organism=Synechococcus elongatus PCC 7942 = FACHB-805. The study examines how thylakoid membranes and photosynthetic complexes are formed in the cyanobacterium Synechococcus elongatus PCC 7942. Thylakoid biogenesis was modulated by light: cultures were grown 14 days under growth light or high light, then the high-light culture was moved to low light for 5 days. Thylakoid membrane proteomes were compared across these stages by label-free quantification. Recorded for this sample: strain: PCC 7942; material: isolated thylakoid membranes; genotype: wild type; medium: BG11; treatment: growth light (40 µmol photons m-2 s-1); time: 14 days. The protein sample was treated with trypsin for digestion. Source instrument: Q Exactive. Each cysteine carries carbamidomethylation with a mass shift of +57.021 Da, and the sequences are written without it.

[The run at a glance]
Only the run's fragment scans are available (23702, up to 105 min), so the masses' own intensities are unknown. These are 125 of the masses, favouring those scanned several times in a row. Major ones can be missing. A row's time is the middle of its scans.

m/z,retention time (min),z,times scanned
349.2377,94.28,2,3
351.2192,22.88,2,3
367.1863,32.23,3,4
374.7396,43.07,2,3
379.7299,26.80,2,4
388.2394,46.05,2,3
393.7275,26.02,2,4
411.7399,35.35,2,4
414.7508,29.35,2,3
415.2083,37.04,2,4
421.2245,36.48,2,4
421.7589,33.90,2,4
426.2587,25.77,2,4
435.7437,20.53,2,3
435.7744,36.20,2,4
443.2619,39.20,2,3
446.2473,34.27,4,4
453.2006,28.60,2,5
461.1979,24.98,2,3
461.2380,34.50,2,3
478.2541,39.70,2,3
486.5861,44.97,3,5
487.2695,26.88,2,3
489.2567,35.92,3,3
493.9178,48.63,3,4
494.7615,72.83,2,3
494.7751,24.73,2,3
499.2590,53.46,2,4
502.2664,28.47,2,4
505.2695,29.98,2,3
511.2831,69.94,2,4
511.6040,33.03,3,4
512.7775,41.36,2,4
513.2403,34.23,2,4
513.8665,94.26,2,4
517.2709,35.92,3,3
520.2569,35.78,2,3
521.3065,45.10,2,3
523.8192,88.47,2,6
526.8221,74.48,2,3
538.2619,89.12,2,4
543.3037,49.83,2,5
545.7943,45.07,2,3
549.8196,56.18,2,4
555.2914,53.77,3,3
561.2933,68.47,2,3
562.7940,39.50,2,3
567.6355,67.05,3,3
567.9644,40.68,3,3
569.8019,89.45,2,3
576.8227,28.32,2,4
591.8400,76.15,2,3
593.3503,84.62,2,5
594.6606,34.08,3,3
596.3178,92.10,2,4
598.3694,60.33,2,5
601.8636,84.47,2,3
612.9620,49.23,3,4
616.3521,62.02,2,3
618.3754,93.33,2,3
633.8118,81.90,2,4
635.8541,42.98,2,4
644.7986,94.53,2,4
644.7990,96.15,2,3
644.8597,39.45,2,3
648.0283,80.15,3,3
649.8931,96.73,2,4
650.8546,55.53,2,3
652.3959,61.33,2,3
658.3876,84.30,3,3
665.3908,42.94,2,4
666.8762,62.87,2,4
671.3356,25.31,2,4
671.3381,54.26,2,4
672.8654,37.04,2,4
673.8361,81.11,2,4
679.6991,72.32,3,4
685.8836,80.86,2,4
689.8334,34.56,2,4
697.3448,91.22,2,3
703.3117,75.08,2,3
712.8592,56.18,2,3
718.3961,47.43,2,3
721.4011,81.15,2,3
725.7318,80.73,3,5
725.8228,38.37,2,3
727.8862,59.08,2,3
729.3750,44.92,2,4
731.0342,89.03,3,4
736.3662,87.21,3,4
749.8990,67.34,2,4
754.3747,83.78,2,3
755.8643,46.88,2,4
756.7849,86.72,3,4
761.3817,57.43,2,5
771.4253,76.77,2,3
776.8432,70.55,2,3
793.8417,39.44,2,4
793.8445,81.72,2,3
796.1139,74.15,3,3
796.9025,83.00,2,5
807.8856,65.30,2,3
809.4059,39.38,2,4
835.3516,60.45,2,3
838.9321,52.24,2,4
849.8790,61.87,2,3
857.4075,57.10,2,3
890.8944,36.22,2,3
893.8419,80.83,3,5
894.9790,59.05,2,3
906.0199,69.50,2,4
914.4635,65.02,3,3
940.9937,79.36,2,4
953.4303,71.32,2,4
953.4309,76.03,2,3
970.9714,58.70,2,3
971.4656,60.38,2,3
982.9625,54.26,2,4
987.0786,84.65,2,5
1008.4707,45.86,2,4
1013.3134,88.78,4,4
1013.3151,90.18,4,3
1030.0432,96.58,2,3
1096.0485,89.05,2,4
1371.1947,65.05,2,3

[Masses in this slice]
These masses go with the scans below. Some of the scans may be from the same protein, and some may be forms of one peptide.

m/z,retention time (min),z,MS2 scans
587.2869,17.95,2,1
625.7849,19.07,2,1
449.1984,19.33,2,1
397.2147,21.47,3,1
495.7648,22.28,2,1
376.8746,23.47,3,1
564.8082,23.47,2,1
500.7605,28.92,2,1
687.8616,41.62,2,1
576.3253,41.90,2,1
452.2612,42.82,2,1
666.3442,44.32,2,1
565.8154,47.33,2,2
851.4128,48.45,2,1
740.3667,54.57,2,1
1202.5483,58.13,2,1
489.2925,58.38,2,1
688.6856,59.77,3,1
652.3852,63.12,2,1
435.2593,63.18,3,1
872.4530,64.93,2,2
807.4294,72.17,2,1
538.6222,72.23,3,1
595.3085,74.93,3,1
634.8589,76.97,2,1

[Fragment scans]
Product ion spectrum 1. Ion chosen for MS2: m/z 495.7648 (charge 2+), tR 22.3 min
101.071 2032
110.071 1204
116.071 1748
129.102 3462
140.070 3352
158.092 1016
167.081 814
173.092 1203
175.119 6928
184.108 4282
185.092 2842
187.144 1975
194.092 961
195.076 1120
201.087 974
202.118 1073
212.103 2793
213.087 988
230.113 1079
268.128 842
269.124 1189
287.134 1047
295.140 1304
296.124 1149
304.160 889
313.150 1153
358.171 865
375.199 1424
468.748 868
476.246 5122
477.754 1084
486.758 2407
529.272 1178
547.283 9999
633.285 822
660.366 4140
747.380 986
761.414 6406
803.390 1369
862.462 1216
Top candidate: QTTLATAER, firm
Annotated peaks: 101.071 [a1] | 158.092 [y1-NH3] | 173.092 [internal AT] | 175.119 [y1] | 201.087 [internal AE] | 202.118 [a2] | 212.103 [b2-H2O] | 213.087 [b2-NH3] | 230.113 [b2] | 287.134 [y2-NH3] | 304.160 [y2] | 313.150 [b3-H2O] | 358.171 [y3-NH3] | 375.199 [y3] | 476.246 [y4] | 486.758 [p-H2O 2+] | 529.272 [y5-H2O] | 547.283 [y5] | 660.366 [y6] | 761.414 [y7] | 862.462 [y8]

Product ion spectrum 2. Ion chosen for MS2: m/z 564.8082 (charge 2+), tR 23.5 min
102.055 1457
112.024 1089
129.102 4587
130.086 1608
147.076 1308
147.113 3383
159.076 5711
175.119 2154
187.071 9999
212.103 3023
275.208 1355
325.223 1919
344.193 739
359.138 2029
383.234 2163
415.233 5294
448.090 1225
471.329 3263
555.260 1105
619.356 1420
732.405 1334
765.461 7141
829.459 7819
Top candidate: DALPNM[+15.9949]PVKK, firm
Annotated peaks: 129.102 [y1-H2O] | 130.086 [y1-NH3] | 147.113 [y1] | 159.076 [a2] | 187.071 [b2] | 212.103 [internal PN] | 275.208 [y2] | 325.223 [internal PVK] | 359.138 [internal PNM[+15.9949]] | 383.234 [y7-CH4SO 2+] | 415.233 [y7 2+] | 471.329 [y4] | 555.260 [internal PNM[+15.9949]PV] | 732.405 [y6] | 765.461 [y7-CH4SO] | 829.459 [y7]

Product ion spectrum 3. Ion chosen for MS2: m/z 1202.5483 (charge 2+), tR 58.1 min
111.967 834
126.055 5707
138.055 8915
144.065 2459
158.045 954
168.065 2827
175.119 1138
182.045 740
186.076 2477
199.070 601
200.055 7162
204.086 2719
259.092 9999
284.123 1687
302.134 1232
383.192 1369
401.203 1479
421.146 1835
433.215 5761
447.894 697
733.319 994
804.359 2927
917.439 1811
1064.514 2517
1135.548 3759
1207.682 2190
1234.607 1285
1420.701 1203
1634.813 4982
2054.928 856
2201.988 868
Top candidate: unassigned

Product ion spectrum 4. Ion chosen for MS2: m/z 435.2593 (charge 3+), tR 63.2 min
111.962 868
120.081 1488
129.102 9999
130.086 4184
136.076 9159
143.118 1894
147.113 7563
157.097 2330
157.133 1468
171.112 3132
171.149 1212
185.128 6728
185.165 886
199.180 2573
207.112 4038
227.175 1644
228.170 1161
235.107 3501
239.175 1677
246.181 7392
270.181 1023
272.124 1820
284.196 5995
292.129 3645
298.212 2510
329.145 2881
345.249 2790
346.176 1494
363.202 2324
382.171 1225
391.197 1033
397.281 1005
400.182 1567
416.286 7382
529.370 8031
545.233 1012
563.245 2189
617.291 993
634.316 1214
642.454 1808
Top candidate: YAGVGDVIIAVVK, firm
Annotated peaks: 129.102 [y1-H2O] | 130.086 [y1-NH3] | 136.076 [imm Y] | 143.118 [internal AV-CO] | 147.113 [y1] | 157.097 [internal GV] | 157.133 [internal IA-CO] | 171.112 [internal AV] | 185.128 [internal IA] | 199.180 [internal II-CO] | 207.112 [a2] | 227.175 [internal II] | 228.170 [y2-H2O] | 235.107 [b2] | 246.181 [y2] | 270.181 [internal AVV] | 272.124 [internal VGD] | 284.196 [internal IAV] | 292.129 [b3] | 298.212 [internal IIA] | 329.145 [internal GVGD] | 345.249 [y3] | 363.202 [a4] | 391.197 [b4] | 397.281 [internal VIIA] | 416.286 [y4] | 529.370 [y5] | 545.233 [b6-H2O] | 563.245 [b6] | 642.454 [y6]

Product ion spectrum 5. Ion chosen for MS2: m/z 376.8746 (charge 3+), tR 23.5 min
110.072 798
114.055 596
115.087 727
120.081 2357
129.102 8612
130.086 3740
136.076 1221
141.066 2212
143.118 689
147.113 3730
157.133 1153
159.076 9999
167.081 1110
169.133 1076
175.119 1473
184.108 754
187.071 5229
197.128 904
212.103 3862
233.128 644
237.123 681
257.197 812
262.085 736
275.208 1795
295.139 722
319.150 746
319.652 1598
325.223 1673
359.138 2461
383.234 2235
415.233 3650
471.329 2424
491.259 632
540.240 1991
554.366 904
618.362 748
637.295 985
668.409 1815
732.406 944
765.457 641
Same neutral mass as scan 2, in a different charge state and at about the same time. Recurring here: that scan's b2, y1, y2, y4, y6 and y7 2+.
Top candidate: DALPNM[+15.9949]PVKK, firm
Annotated peaks: 129.102 [y1-H2O] | 130.086 [y1-NH3] | 147.113 [y1] | 159.076 [a2] | 169.133 [internal PV-CO] | 184.108 [internal PN-CO] | 187.071 [b2] | 197.128 [internal PV] | 212.103 [internal PN] | 257.197 [y2-H2O] | 262.085 [internal NM[+15.9949]] | 275.208 [y2] | 325.223 [internal PVK] | 359.138 [internal PNM[+15.9949]] | 383.234 [y7-CH4SO 2+] | 415.233 [y7 2+] | 471.329 [y4] | 554.366 [y5-CH4SO] | 618.362 [y5] | 668.409 [y6-CH4SO] | 732.406 [y6] | 765.457 [y7-CH4SO]

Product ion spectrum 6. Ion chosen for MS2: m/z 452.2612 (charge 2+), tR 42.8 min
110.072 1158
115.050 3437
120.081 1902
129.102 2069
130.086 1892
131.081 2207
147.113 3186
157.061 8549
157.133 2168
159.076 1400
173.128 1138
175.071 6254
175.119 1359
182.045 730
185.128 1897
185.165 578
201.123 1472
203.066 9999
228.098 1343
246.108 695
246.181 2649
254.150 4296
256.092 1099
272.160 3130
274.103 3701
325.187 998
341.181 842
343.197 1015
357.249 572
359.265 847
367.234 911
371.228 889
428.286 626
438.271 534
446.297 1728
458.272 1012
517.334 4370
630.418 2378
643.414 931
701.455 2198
Top candidate: SDALASLVK, firm
Annotated peaks: 129.102 [y1-H2O] | 130.086 [y1-NH3] | 131.081 [internal AS-CO] | 147.113 [y1] | 157.133 [internal AL-CO] | 159.076 [internal AS] | 173.128 [internal SL-CO] | 175.071 [a2] | 185.128 [internal AL] | 201.123 [internal SL] | 203.066 [b2] | 246.108 [a3] | 246.181 [y2] | 254.150 [internal LAS-H2O] | 256.092 [b3-H2O] | 272.160 [internal LAS] | 274.103 [b3] | 343.197 [internal ALAS] | 359.265 [y3] | 371.228 [internal ASLV] | 428.286 [y4-H2O] | 446.297 [y4] | 517.334 [y5] | 630.418 [y6] | 701.455 [y7]

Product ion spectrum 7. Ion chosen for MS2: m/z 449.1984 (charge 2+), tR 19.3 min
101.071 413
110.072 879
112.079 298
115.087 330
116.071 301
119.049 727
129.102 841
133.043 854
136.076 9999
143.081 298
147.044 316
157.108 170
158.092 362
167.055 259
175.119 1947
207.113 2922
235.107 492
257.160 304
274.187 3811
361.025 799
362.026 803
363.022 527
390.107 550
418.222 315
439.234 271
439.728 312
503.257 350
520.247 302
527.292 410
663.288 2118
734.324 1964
Top candidate: YACNDVR, firm
Annotated peaks: 133.043 [imm C(cam)] | 136.076 [imm Y] | 157.108 [y1-H2O] | 158.092 [y1-NH3] | 175.119 [y1] | 207.113 [a2] | 235.107 [b2] | 257.160 [y2-NH3] | 274.187 [y2] | 390.107 [internal CND] | 503.257 [y4] | 663.288 [y5] | 734.324 [y6]

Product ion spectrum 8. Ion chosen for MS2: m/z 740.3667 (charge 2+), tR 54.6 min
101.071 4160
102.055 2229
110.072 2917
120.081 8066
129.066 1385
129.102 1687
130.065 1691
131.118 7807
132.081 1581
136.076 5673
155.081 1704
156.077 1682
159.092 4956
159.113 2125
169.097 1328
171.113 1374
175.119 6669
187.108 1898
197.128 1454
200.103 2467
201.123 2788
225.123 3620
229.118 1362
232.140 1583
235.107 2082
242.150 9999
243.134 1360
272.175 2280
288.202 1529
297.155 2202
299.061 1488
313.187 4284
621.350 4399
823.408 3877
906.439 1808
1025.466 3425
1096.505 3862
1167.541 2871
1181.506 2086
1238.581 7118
Top candidate: LQAAASDSDFWLR, firm
Annotated peaks: 101.071 [imm Q] | 120.081 [imm F] | 159.092 [imm W] | 175.119 [y1] | 200.103 [internal QA] | 225.123 [b2-NH3] | 242.150 [b2] | 288.202 [y2] | 313.187 [b3] | 621.350 [y4] | 823.408 [y6] | 1025.466 [y8] | 1096.505 [y9] | 1167.541 [y10] | 1238.581 [y11]

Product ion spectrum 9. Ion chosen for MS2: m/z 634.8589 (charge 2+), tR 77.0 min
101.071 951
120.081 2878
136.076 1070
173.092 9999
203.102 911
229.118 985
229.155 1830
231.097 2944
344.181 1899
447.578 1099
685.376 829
Top candidate: TELLLDLAQVPG, good
Annotated peaks: 101.071 [imm Q] | 173.092 [y2] | 203.102 [a2] | 229.118 [internal LD] | 231.097 [b2] | 344.181 [b3] | 685.376 [b6]

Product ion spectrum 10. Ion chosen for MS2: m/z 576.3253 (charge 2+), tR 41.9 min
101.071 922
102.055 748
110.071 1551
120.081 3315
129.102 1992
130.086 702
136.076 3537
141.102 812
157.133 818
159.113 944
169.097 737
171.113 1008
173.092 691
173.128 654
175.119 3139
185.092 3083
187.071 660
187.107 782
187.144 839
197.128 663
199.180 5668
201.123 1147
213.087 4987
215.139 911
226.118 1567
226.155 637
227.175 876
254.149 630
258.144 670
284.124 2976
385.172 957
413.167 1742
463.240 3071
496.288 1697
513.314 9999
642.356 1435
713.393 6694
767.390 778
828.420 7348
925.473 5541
Top candidate: LLPDAEPQLR, firm
Annotated peaks: 101.071 [imm Q] | 102.055 [imm E] | 175.119 [y1] | 185.092 [internal PD-CO] | 187.071 [internal DA] | 199.180 [a2] | 213.087 [internal PD] | 226.118 [internal PQ] | 227.175 [b2] | 284.124 [internal PDA] | 413.167 [internal PDAE] | 463.240 [y8 2+] | 496.288 [y4-NH3] | 513.314 [y4] | 642.356 [y5] | 713.393 [y6] | 828.420 [y7] | 925.473 [y8]

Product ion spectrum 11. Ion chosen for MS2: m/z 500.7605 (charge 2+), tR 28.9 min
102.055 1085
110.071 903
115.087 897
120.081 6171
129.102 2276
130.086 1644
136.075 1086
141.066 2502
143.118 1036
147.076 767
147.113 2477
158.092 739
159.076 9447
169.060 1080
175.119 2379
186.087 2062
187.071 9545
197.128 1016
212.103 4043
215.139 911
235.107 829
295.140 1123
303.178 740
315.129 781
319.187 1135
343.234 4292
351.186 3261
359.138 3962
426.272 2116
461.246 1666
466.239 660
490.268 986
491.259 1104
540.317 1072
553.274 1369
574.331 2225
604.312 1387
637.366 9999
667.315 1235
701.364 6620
Compared with scan 2, this peptide measures about 128.10 Da lighter. The peaks in common include that scan's b2 and y1. Moved by the same mass, divided by the ion's charge: that scan's y4 to 343.234 (y3 here), y6 to 604.312 (y5 here), y7 to 701.364 (y6 here), y7 2+ to 351.186 (y6 2+ here).
Top candidate: DALPNM[+15.9949]PVK, firm
Annotated peaks: 129.102 [y1-H2O] | 130.086 [y1-NH3] | 147.113 [y1] | 159.076 [a2] | 169.060 [b2-H2O] | 187.071 [b2] | 197.128 [internal PV] | 212.103 [internal PN] | 319.187 [y6-CH4SO 2+] | 343.234 [y3] | 351.186 [y6 2+] | 359.138 [internal PNM[+15.9949]] | 426.272 [y4-CH4SO] | 490.268 [y4] | 540.317 [y5-CH4SO] | 604.312 [y5] | 637.366 [y6-CH4SO] | 701.364 [y6]

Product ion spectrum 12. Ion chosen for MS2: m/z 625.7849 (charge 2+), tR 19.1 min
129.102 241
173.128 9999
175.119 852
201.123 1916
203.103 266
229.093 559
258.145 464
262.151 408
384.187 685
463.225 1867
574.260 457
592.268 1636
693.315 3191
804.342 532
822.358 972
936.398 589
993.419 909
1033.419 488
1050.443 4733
Top candidate: SLGGNETESNSR, firm
Annotated peaks: 173.128 [a2] | 175.119 [y1] | 201.123 [b2] | 229.093 [internal GGN] | 258.145 [b3] | 262.151 [y2] | 463.225 [y4] | 574.260 [y5-H2O] | 592.268 [y5] | 693.315 [y6] | 804.342 [y7-H2O] | 822.358 [y7] | 936.398 [y8] | 993.419 [y9] | 1033.419 [y10-NH3] | 1050.443 [y10]

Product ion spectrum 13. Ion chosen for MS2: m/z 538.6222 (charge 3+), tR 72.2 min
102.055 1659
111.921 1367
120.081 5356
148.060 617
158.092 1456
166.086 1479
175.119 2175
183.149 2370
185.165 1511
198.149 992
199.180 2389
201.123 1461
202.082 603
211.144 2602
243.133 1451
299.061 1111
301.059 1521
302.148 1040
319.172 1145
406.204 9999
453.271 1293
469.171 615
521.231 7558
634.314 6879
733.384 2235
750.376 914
Top candidate: GGSNPLLELVLDSGSR, good
Annotated peaks: 102.055 [imm E] | 158.092 [y1-NH3] | 175.119 [y1] | 183.149 [internal PL-CO] | 202.082 [b3] | 211.144 [internal PL] | 243.133 [internal LE] | 302.148 [y3-NH3] | 319.172 [y3] | 406.204 [y4] | 453.271 [internal PLLE] | 521.231 [y5] | 634.314 [y6] | 733.384 [y7] | 750.376 [b8-H2O]

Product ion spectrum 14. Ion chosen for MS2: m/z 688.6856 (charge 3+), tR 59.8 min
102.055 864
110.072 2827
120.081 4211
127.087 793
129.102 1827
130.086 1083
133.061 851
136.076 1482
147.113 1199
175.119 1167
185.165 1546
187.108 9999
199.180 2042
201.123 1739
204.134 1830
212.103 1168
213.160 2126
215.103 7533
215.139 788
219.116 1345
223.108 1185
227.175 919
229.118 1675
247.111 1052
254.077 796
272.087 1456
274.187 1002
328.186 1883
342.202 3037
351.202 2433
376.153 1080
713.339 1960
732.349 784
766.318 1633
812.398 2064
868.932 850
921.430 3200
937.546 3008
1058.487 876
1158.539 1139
Top candidate: DVLIDLLSHHPEQTDFGK, good
Annotated peaks: 102.055 [imm E] | 110.072 [imm H] | 120.081 [imm F] | 129.102 [y1-H2O] | 130.086 [y1-NH3] | 147.113 [y1] | 185.165 [internal VL-CO] | 187.108 [a2] | 199.180 [internal LI-CO] | 201.123 [internal LS] | 204.134 [y2] | 213.160 [internal VL] | 215.103 [b2] | 227.175 [internal LI] | 229.118 [internal ID] | 328.186 [b3] | 342.202 [internal LID] | 351.202 [y3] | 812.398 [y14 2+] | 868.932 [y15 2+] | 921.430 [y8] | 1058.487 [y9]

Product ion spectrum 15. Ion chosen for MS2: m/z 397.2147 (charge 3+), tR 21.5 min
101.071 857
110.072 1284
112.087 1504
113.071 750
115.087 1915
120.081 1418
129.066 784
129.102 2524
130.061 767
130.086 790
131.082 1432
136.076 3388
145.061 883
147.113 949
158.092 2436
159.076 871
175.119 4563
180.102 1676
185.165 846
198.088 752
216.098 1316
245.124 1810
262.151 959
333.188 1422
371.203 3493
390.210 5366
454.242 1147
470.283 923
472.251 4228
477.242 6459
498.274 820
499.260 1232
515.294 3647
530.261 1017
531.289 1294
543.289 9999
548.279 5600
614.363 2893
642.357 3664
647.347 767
Top candidate: unidentified

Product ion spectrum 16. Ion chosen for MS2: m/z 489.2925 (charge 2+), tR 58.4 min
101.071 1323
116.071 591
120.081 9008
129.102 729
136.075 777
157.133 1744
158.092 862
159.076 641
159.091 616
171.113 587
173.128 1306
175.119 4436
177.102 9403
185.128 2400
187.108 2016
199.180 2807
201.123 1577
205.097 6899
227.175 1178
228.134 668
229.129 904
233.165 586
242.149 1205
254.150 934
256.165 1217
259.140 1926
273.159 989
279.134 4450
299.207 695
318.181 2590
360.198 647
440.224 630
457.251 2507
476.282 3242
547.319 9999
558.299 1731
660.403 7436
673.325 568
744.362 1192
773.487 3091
Top candidate: GFLLASLTR, firm
Annotated peaks: 120.081 [imm F] | 157.133 [internal LA-CO] | 158.092 [y1-NH3] | 159.076 [internal AS] | 173.128 [internal SL-CO] | 175.119 [y1] | 177.102 [a2] | 185.128 [internal LA] | 199.180 [internal LL-CO] | 201.123 [internal SL] | 205.097 [b2] | 227.175 [internal LL] | 259.140 [y2-NH3] | 318.181 [b3] | 476.282 [y4] | 547.319 [y5] | 660.403 [y6] | 773.487 [y7]

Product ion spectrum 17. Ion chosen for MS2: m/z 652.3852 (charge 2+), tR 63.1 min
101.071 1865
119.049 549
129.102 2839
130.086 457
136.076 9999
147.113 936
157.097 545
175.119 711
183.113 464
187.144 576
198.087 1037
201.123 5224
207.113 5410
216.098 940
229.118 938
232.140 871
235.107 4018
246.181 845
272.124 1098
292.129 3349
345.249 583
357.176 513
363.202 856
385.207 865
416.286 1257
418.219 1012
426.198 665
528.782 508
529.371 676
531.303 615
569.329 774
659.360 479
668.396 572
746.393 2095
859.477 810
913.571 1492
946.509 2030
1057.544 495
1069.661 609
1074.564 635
The same neutral mass as scan 4, at another charge and at about the same time. Recurring here: that scan's b2, b3, y1, y2, y3, y4 and y5.
Top candidate: YAGVGDVIIAVVK, firm
Annotated peaks: 129.102 [y1-H2O] | 130.086 [y1-NH3] | 136.076 [imm Y] | 147.113 [y1] | 157.097 [internal GV] | 207.113 [a2] | 235.107 [b2] | 246.181 [y2] | 272.124 [internal VGD] | 292.129 [b3] | 345.249 [y3] | 385.207 [internal GDVI] | 416.286 [y4] | 529.371 [y5] | 913.571 [y9] | 1069.661 [y11]
Likely also present: DIQSLSQIWGR/2 at m/z 651.84, with 175.119 [y1] | 229.118 [b2] | 232.140 [y2] | 357.176 [b3] | 418.219 [y3] | 531.303 [y4] | 659.360 [y5] | 746.393 [y6] | 859.477 [y7] | 946.509 [y8] | 1074.564 [y9]

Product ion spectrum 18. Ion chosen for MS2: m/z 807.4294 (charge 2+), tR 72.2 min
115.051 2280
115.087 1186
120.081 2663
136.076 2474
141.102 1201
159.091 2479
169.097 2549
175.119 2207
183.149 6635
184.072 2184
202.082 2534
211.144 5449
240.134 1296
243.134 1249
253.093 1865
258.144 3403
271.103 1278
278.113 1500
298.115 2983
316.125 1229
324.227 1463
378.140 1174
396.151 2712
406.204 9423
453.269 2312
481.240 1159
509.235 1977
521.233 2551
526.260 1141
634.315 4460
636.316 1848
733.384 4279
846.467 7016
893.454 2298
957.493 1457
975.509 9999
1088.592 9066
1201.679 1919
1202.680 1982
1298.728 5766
Same neutral mass as scan 13, at another charge and at about the same time. Shared peaks include scan 13's b3, y1, y4, y5, y6 and y7.
Top candidate: GGSNPLLELVLDSGSR, firm
Annotated peaks: 115.051 [b2] | 175.119 [y1] | 183.149 [internal PL-CO] | 184.072 [b3-H2O] | 202.082 [b3] | 211.144 [internal PL] | 243.134 [internal LE] | 298.115 [b4-H2O] | 316.125 [b4] | 324.227 [internal PLL] | 396.151 [b5-NH3] | 406.204 [y4] | 453.269 [internal PLLE] | 509.235 [b6-NH3] | 521.233 [y5] | 526.260 [b6] | 634.315 [y6] | 733.384 [y7] | 846.467 [y8] | 957.493 [y9-H2O] | 975.509 [y9] | 1088.592 [y10] | 1201.679 [y11] | 1202.680 [y11 isotope] | 1298.728 [y12]

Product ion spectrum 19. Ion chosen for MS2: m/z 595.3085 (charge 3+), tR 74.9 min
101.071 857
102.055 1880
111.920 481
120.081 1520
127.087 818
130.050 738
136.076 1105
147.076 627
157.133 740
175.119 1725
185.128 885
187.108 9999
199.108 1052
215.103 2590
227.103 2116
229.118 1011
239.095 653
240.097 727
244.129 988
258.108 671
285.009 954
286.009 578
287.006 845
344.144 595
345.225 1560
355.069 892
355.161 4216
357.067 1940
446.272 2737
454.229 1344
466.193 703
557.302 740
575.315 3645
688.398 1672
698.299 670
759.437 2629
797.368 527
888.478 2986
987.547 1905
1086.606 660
Top candidate: DVEPEQVVEAIETGIR, firm
Annotated peaks: 101.071 [imm Q] | 102.055 [imm E] | 157.133 [internal AI-CO] | 175.119 [y1] | 185.128 [internal AI] | 187.108 [a2] | 199.108 [internal EP-CO] | 215.103 [b2] | 227.103 [internal EP] | 229.118 [internal VE] | 240.097 [internal EQ-H2O] | 258.108 [internal EQ] | 344.144 [b3] | 345.225 [y3] | 355.161 [internal PEQ] | 446.272 [y4] | 454.229 [internal PEQV] | 557.302 [y5-H2O] | 575.315 [y5] | 688.398 [y6] | 698.299 [b6] | 759.437 [y7] | 797.368 [b7] | 888.478 [y8] | 987.547 [y9] | 1086.606 [y10]

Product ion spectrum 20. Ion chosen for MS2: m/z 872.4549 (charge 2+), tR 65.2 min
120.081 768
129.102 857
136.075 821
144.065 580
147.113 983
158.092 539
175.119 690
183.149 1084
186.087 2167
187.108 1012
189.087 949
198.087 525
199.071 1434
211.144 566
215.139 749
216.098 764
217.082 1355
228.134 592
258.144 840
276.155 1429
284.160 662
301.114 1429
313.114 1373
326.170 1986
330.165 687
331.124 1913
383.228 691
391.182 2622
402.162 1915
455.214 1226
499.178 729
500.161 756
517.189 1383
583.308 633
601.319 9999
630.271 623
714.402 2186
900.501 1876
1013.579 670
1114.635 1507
Top candidate: DTNADITLSVLPIDEK, firm
Annotated peaks: 129.102 [y1-H2O] | 147.113 [y1] | 158.092 [internal NA-CO] | 183.149 [internal LP-CO] | 186.087 [internal NA] | 187.108 [internal SV] | 189.087 [a2] | 198.087 [internal TN-H2O] | 199.071 [b2-H2O] | 211.144 [internal LP] | 215.139 [internal IT] | 216.098 [internal TN] | 217.082 [b2] | 258.144 [y2-H2O] | 276.155 [y2] | 301.114 [internal NAD] | 313.114 [b3-H2O] | 326.170 [internal PID] | 330.165 [internal DIT] | 331.124 [b3] | 391.182 [y3] | 402.162 [b4] | 455.214 [internal PIDE] | 499.178 [b5-H2O] | 500.161 [b5-NH3] | 517.189 [b5] | 583.308 [y5-H2O] | 601.319 [y5] | 630.271 [b6] | 714.402 [y6] | 900.501 [y8] | 1013.579 [y9] | 1114.635 [y10]

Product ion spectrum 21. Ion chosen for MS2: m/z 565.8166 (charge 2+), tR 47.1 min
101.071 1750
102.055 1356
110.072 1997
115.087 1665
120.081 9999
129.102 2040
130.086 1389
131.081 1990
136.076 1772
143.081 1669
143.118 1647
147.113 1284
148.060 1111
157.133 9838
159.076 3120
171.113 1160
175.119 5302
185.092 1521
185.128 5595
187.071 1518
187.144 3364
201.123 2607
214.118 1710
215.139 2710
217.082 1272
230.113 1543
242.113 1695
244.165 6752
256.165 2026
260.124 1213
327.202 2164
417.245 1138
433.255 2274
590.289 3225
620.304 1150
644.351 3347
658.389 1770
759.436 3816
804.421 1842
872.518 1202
Top candidate: AIAAALFNDPK, firm
Annotated peaks: 115.087 [internal AA-CO] | 120.081 [imm F] | 129.102 [y1-H2O] | 130.086 [y1-NH3] | 143.081 [internal AA] | 147.113 [y1] | 157.133 [a2] | 185.128 [b2] | 214.118 [internal AAA] | 244.165 [y2] | 256.165 [b3] | 327.202 [b4] | 620.304 [y5] | 658.389 [b7] | 804.421 [y7]

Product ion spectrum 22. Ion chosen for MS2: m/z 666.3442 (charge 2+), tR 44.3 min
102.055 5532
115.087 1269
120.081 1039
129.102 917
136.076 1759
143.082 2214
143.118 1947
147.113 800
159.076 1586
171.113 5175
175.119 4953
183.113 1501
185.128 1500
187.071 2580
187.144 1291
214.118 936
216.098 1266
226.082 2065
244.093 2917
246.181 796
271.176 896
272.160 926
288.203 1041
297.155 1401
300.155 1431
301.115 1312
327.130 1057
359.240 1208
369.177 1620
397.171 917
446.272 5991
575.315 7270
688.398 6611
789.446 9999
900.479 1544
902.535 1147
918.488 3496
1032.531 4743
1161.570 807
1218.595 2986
Top candidate: LGENETIESALR, firm
Annotated peaks: 102.055 [imm E] | 143.118 [a2] | 159.076 [internal SA] | 171.113 [b2] | 175.119 [y1] | 185.128 [internal AL] | 187.071 [internal GE] | 216.098 [internal EN-CO] | 226.082 [internal EN-H2O] | 244.093 [internal EN] | 271.176 [y2-NH3] | 272.160 [a3] | 288.203 [y2] | 300.155 [b3] | 301.115 [internal GEN] | 359.240 [y3] | 397.171 [b4-NH3] | 446.272 [y4] | 575.315 [y5] | 688.398 [y6] | 789.446 [y7] | 900.479 [y8-H2O] | 918.488 [y8] | 1032.531 [y9] | 1161.570 [y10] | 1218.595 [y11]

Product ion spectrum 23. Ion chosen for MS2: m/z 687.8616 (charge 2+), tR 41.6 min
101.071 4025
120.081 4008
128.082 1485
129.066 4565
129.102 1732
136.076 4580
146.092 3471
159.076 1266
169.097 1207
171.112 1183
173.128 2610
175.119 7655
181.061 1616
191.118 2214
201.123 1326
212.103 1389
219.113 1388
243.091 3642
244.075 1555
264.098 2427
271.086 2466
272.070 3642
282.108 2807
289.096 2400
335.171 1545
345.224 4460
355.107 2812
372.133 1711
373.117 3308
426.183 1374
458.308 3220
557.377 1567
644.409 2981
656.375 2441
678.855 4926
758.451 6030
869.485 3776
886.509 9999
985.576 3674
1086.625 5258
Top candidate: QCTVQNSVLGIR, firm
Annotated peaks: 101.071 [a1] | 171.112 [internal LG] | 173.128 [internal TV-CO] | 175.119 [y1] | 201.123 [internal TV] | 271.086 [b2-H2O] | 272.070 [b2-NH3] | 289.096 [b2] | 345.224 [y3] | 372.133 [b3-H2O] | 373.117 [b3-NH3] | 458.308 [y4] | 557.377 [y5] | 644.409 [y6] | 678.855 [p-H2O 2+] | 758.451 [y7] | 869.485 [y8-NH3] | 886.509 [y8] | 985.576 [y9] | 1086.625 [y10]

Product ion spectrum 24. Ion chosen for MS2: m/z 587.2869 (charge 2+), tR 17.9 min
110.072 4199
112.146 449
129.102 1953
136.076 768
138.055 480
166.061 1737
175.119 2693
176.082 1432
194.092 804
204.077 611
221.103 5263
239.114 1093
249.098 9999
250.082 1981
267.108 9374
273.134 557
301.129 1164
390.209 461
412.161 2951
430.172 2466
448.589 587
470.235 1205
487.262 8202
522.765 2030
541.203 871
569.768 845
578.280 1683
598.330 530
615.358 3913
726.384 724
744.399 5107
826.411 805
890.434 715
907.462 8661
Top candidate: EHYEKPSQR, firm
Annotated peaks: 110.072 [imm H] | 136.076 [imm Y] | 175.119 [y1] | 239.114 [a2] | 249.098 [b2-H2O] | 267.108 [b2] | 273.134 [internal HY-CO] | 301.129 [internal HY] | 390.209 [y3] | 412.161 [b3-H2O] | 430.172 [b3] | 470.235 [y4-NH3] | 487.262 [y4] | 522.765 [y8 2+] | 541.203 [b4-H2O] | 578.280 [p-H2O 2+] | 598.330 [y5-NH3] | 615.358 [y5] | 726.384 [y6-H2O] | 744.399 [y6] | 890.434 [y7-NH3] | 907.462 [y7]

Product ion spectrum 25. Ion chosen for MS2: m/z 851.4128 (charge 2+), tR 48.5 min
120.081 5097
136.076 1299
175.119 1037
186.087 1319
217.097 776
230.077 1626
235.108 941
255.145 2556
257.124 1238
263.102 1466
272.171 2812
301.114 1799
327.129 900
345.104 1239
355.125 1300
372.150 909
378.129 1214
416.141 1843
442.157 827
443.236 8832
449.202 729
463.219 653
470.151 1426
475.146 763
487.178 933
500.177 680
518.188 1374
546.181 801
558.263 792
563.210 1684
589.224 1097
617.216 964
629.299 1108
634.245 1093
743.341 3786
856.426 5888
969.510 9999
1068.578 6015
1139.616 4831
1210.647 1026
Top candidate: FDDNAAVIINADGNPR, firm
Annotated peaks: 120.081 [imm F] | 175.119 [y1] | 186.087 [internal NA] | 230.077 [internal DN] | 235.108 [a2] | 255.145 [y2-NH3] | 257.124 [internal NAA] | 263.102 [b2] | 272.171 [y2] | 301.114 [internal DNA] | 345.104 [internal DDN] | 372.150 [internal DNAA] | 378.129 [b3] | 416.141 [internal DDNA] | 443.236 [y4] | 475.146 [b4-NH3] | 546.181 [b5-NH3] | 558.263 [y5] | 563.210 [b5] | 617.216 [b6-NH3] | 629.299 [y6] | 634.245 [b6] | 743.341 [y7] | 856.426 [y8] | 969.510 [y9] | 1068.578 [y10] | 1139.616 [y11] | 1210.647 [y12]

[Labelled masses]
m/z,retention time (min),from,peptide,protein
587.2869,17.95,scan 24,EHYEKPSQR,rpsU
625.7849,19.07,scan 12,SLGGNETESNSR,"Extracellular solute-binding protein, family 3 (Q31RP1)"
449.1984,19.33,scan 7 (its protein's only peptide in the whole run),YACNDVR,3'-5' exonuclease (Q31QF9) (rests on one peptide)
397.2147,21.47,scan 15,no label,-
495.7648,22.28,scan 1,QTTLATAER,CAAX prenyl protease 2/Lysostaphin resistance protein A-like domain-containing protein (Q31R03)
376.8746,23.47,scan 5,DALPNM[+15.9949]PVKK,rplN
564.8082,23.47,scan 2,DALPNM[+15.9949]PVKK,rplN
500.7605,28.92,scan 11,DALPNM[+15.9949]PVK,rplN
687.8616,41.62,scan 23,QCTVQNSVLGIR,glgC
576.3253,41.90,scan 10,LLPDAEPQLR,CAAX prenyl protease 2/Lysostaphin resistance protein A-like domain-containing protein (Q31R03)
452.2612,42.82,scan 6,SDALASLVK,CAAX prenyl protease 2/Lysostaphin resistance protein A-like domain-containing protein (Q31R03)
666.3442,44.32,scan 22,LGENETIESALR,rpsU
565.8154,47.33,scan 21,AIAAALFNDPK,"Extracellular solute-binding protein, family 3 (Q31RP1)"
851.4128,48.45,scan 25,FDDNAAVIINADGNPR,rplN
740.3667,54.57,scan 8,LQAAASDSDFWLR,Elongator protein 3/MiaB/NifB (Q31PW2)
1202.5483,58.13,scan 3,no label,-
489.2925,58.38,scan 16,GFLLASLTR,CAAX prenyl protease 2/Lysostaphin resistance protein A-like domain-containing protein (Q31R03)
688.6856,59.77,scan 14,DVLIDLLSHHPEQTDFGK,glgC
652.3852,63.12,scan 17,YAGVGDVIIAVVK,rplN
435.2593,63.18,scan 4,YAGVGDVIIAVVK,rplN
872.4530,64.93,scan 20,DTNADITLSVLPIDEK,glgC
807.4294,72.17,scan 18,GGSNPLLELVLDSGSR,CAAX prenyl protease 2/Lysostaphin resistance protein A-like domain-containing protein (Q31R03)
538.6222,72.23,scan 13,GGSNPLLELVLDSGSR,CAAX prenyl protease 2/Lysostaphin resistance protein A-like domain-containing protein (Q31R03)
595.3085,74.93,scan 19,DVEPEQVVEAIETGIR,Elongator protein 3/MiaB/NifB (Q31PW2)
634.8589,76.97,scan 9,TELLLDLAQVPG,Elongator protein 3/MiaB/NifB (Q31PW2)

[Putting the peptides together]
- Scans 1, 6, 10, 13, 16 and 18: 5 peptides of CAAX prenyl protease 2/Lysostaphin resistance protein A-like domain-containing protein (Synpcc7942_0484, Q31R03). These scans cover residues 68-76, 154-163, 185-193, 364-379 and 403-411 of its 480 residues.
- Scans 2, 4, 5, 11, 17 and 25: 4 peptides of Large ribosomal subunit protein uL14 (rplN, Q31L17). These scans cover residues 31-53 and 78-93 of its 121 residues.
- Scans 8, 9 and 19: 3 peptides of Elongator protein 3/MiaB/NifB (Synpcc7942_0877, Q31PW2). These scans cover residues 197-208, 286-301 and 818-830 of its 872 residues.
- Scans 12 and 21: 2 peptides of Extracellular solute-binding protein, family 3 (Synpcc7942_0246, Q31RP1). These scans cover residues 33-44 and 84-94 of its 359 residues.
- Scans 14, 20 and 23: 3 peptides of Glucose-1-phosphate adenylyltransferase (glgC, Q31QN4). These scans cover residues 142-157, 219-236 and 320-331 of its 430 residues.
- Scans 22 and 24: 2 peptides of Small ribosomal subunit protein bS21 (rpsU, Q31MB5). These scans cover residues 6-17 and 36-44 of its 57 residues.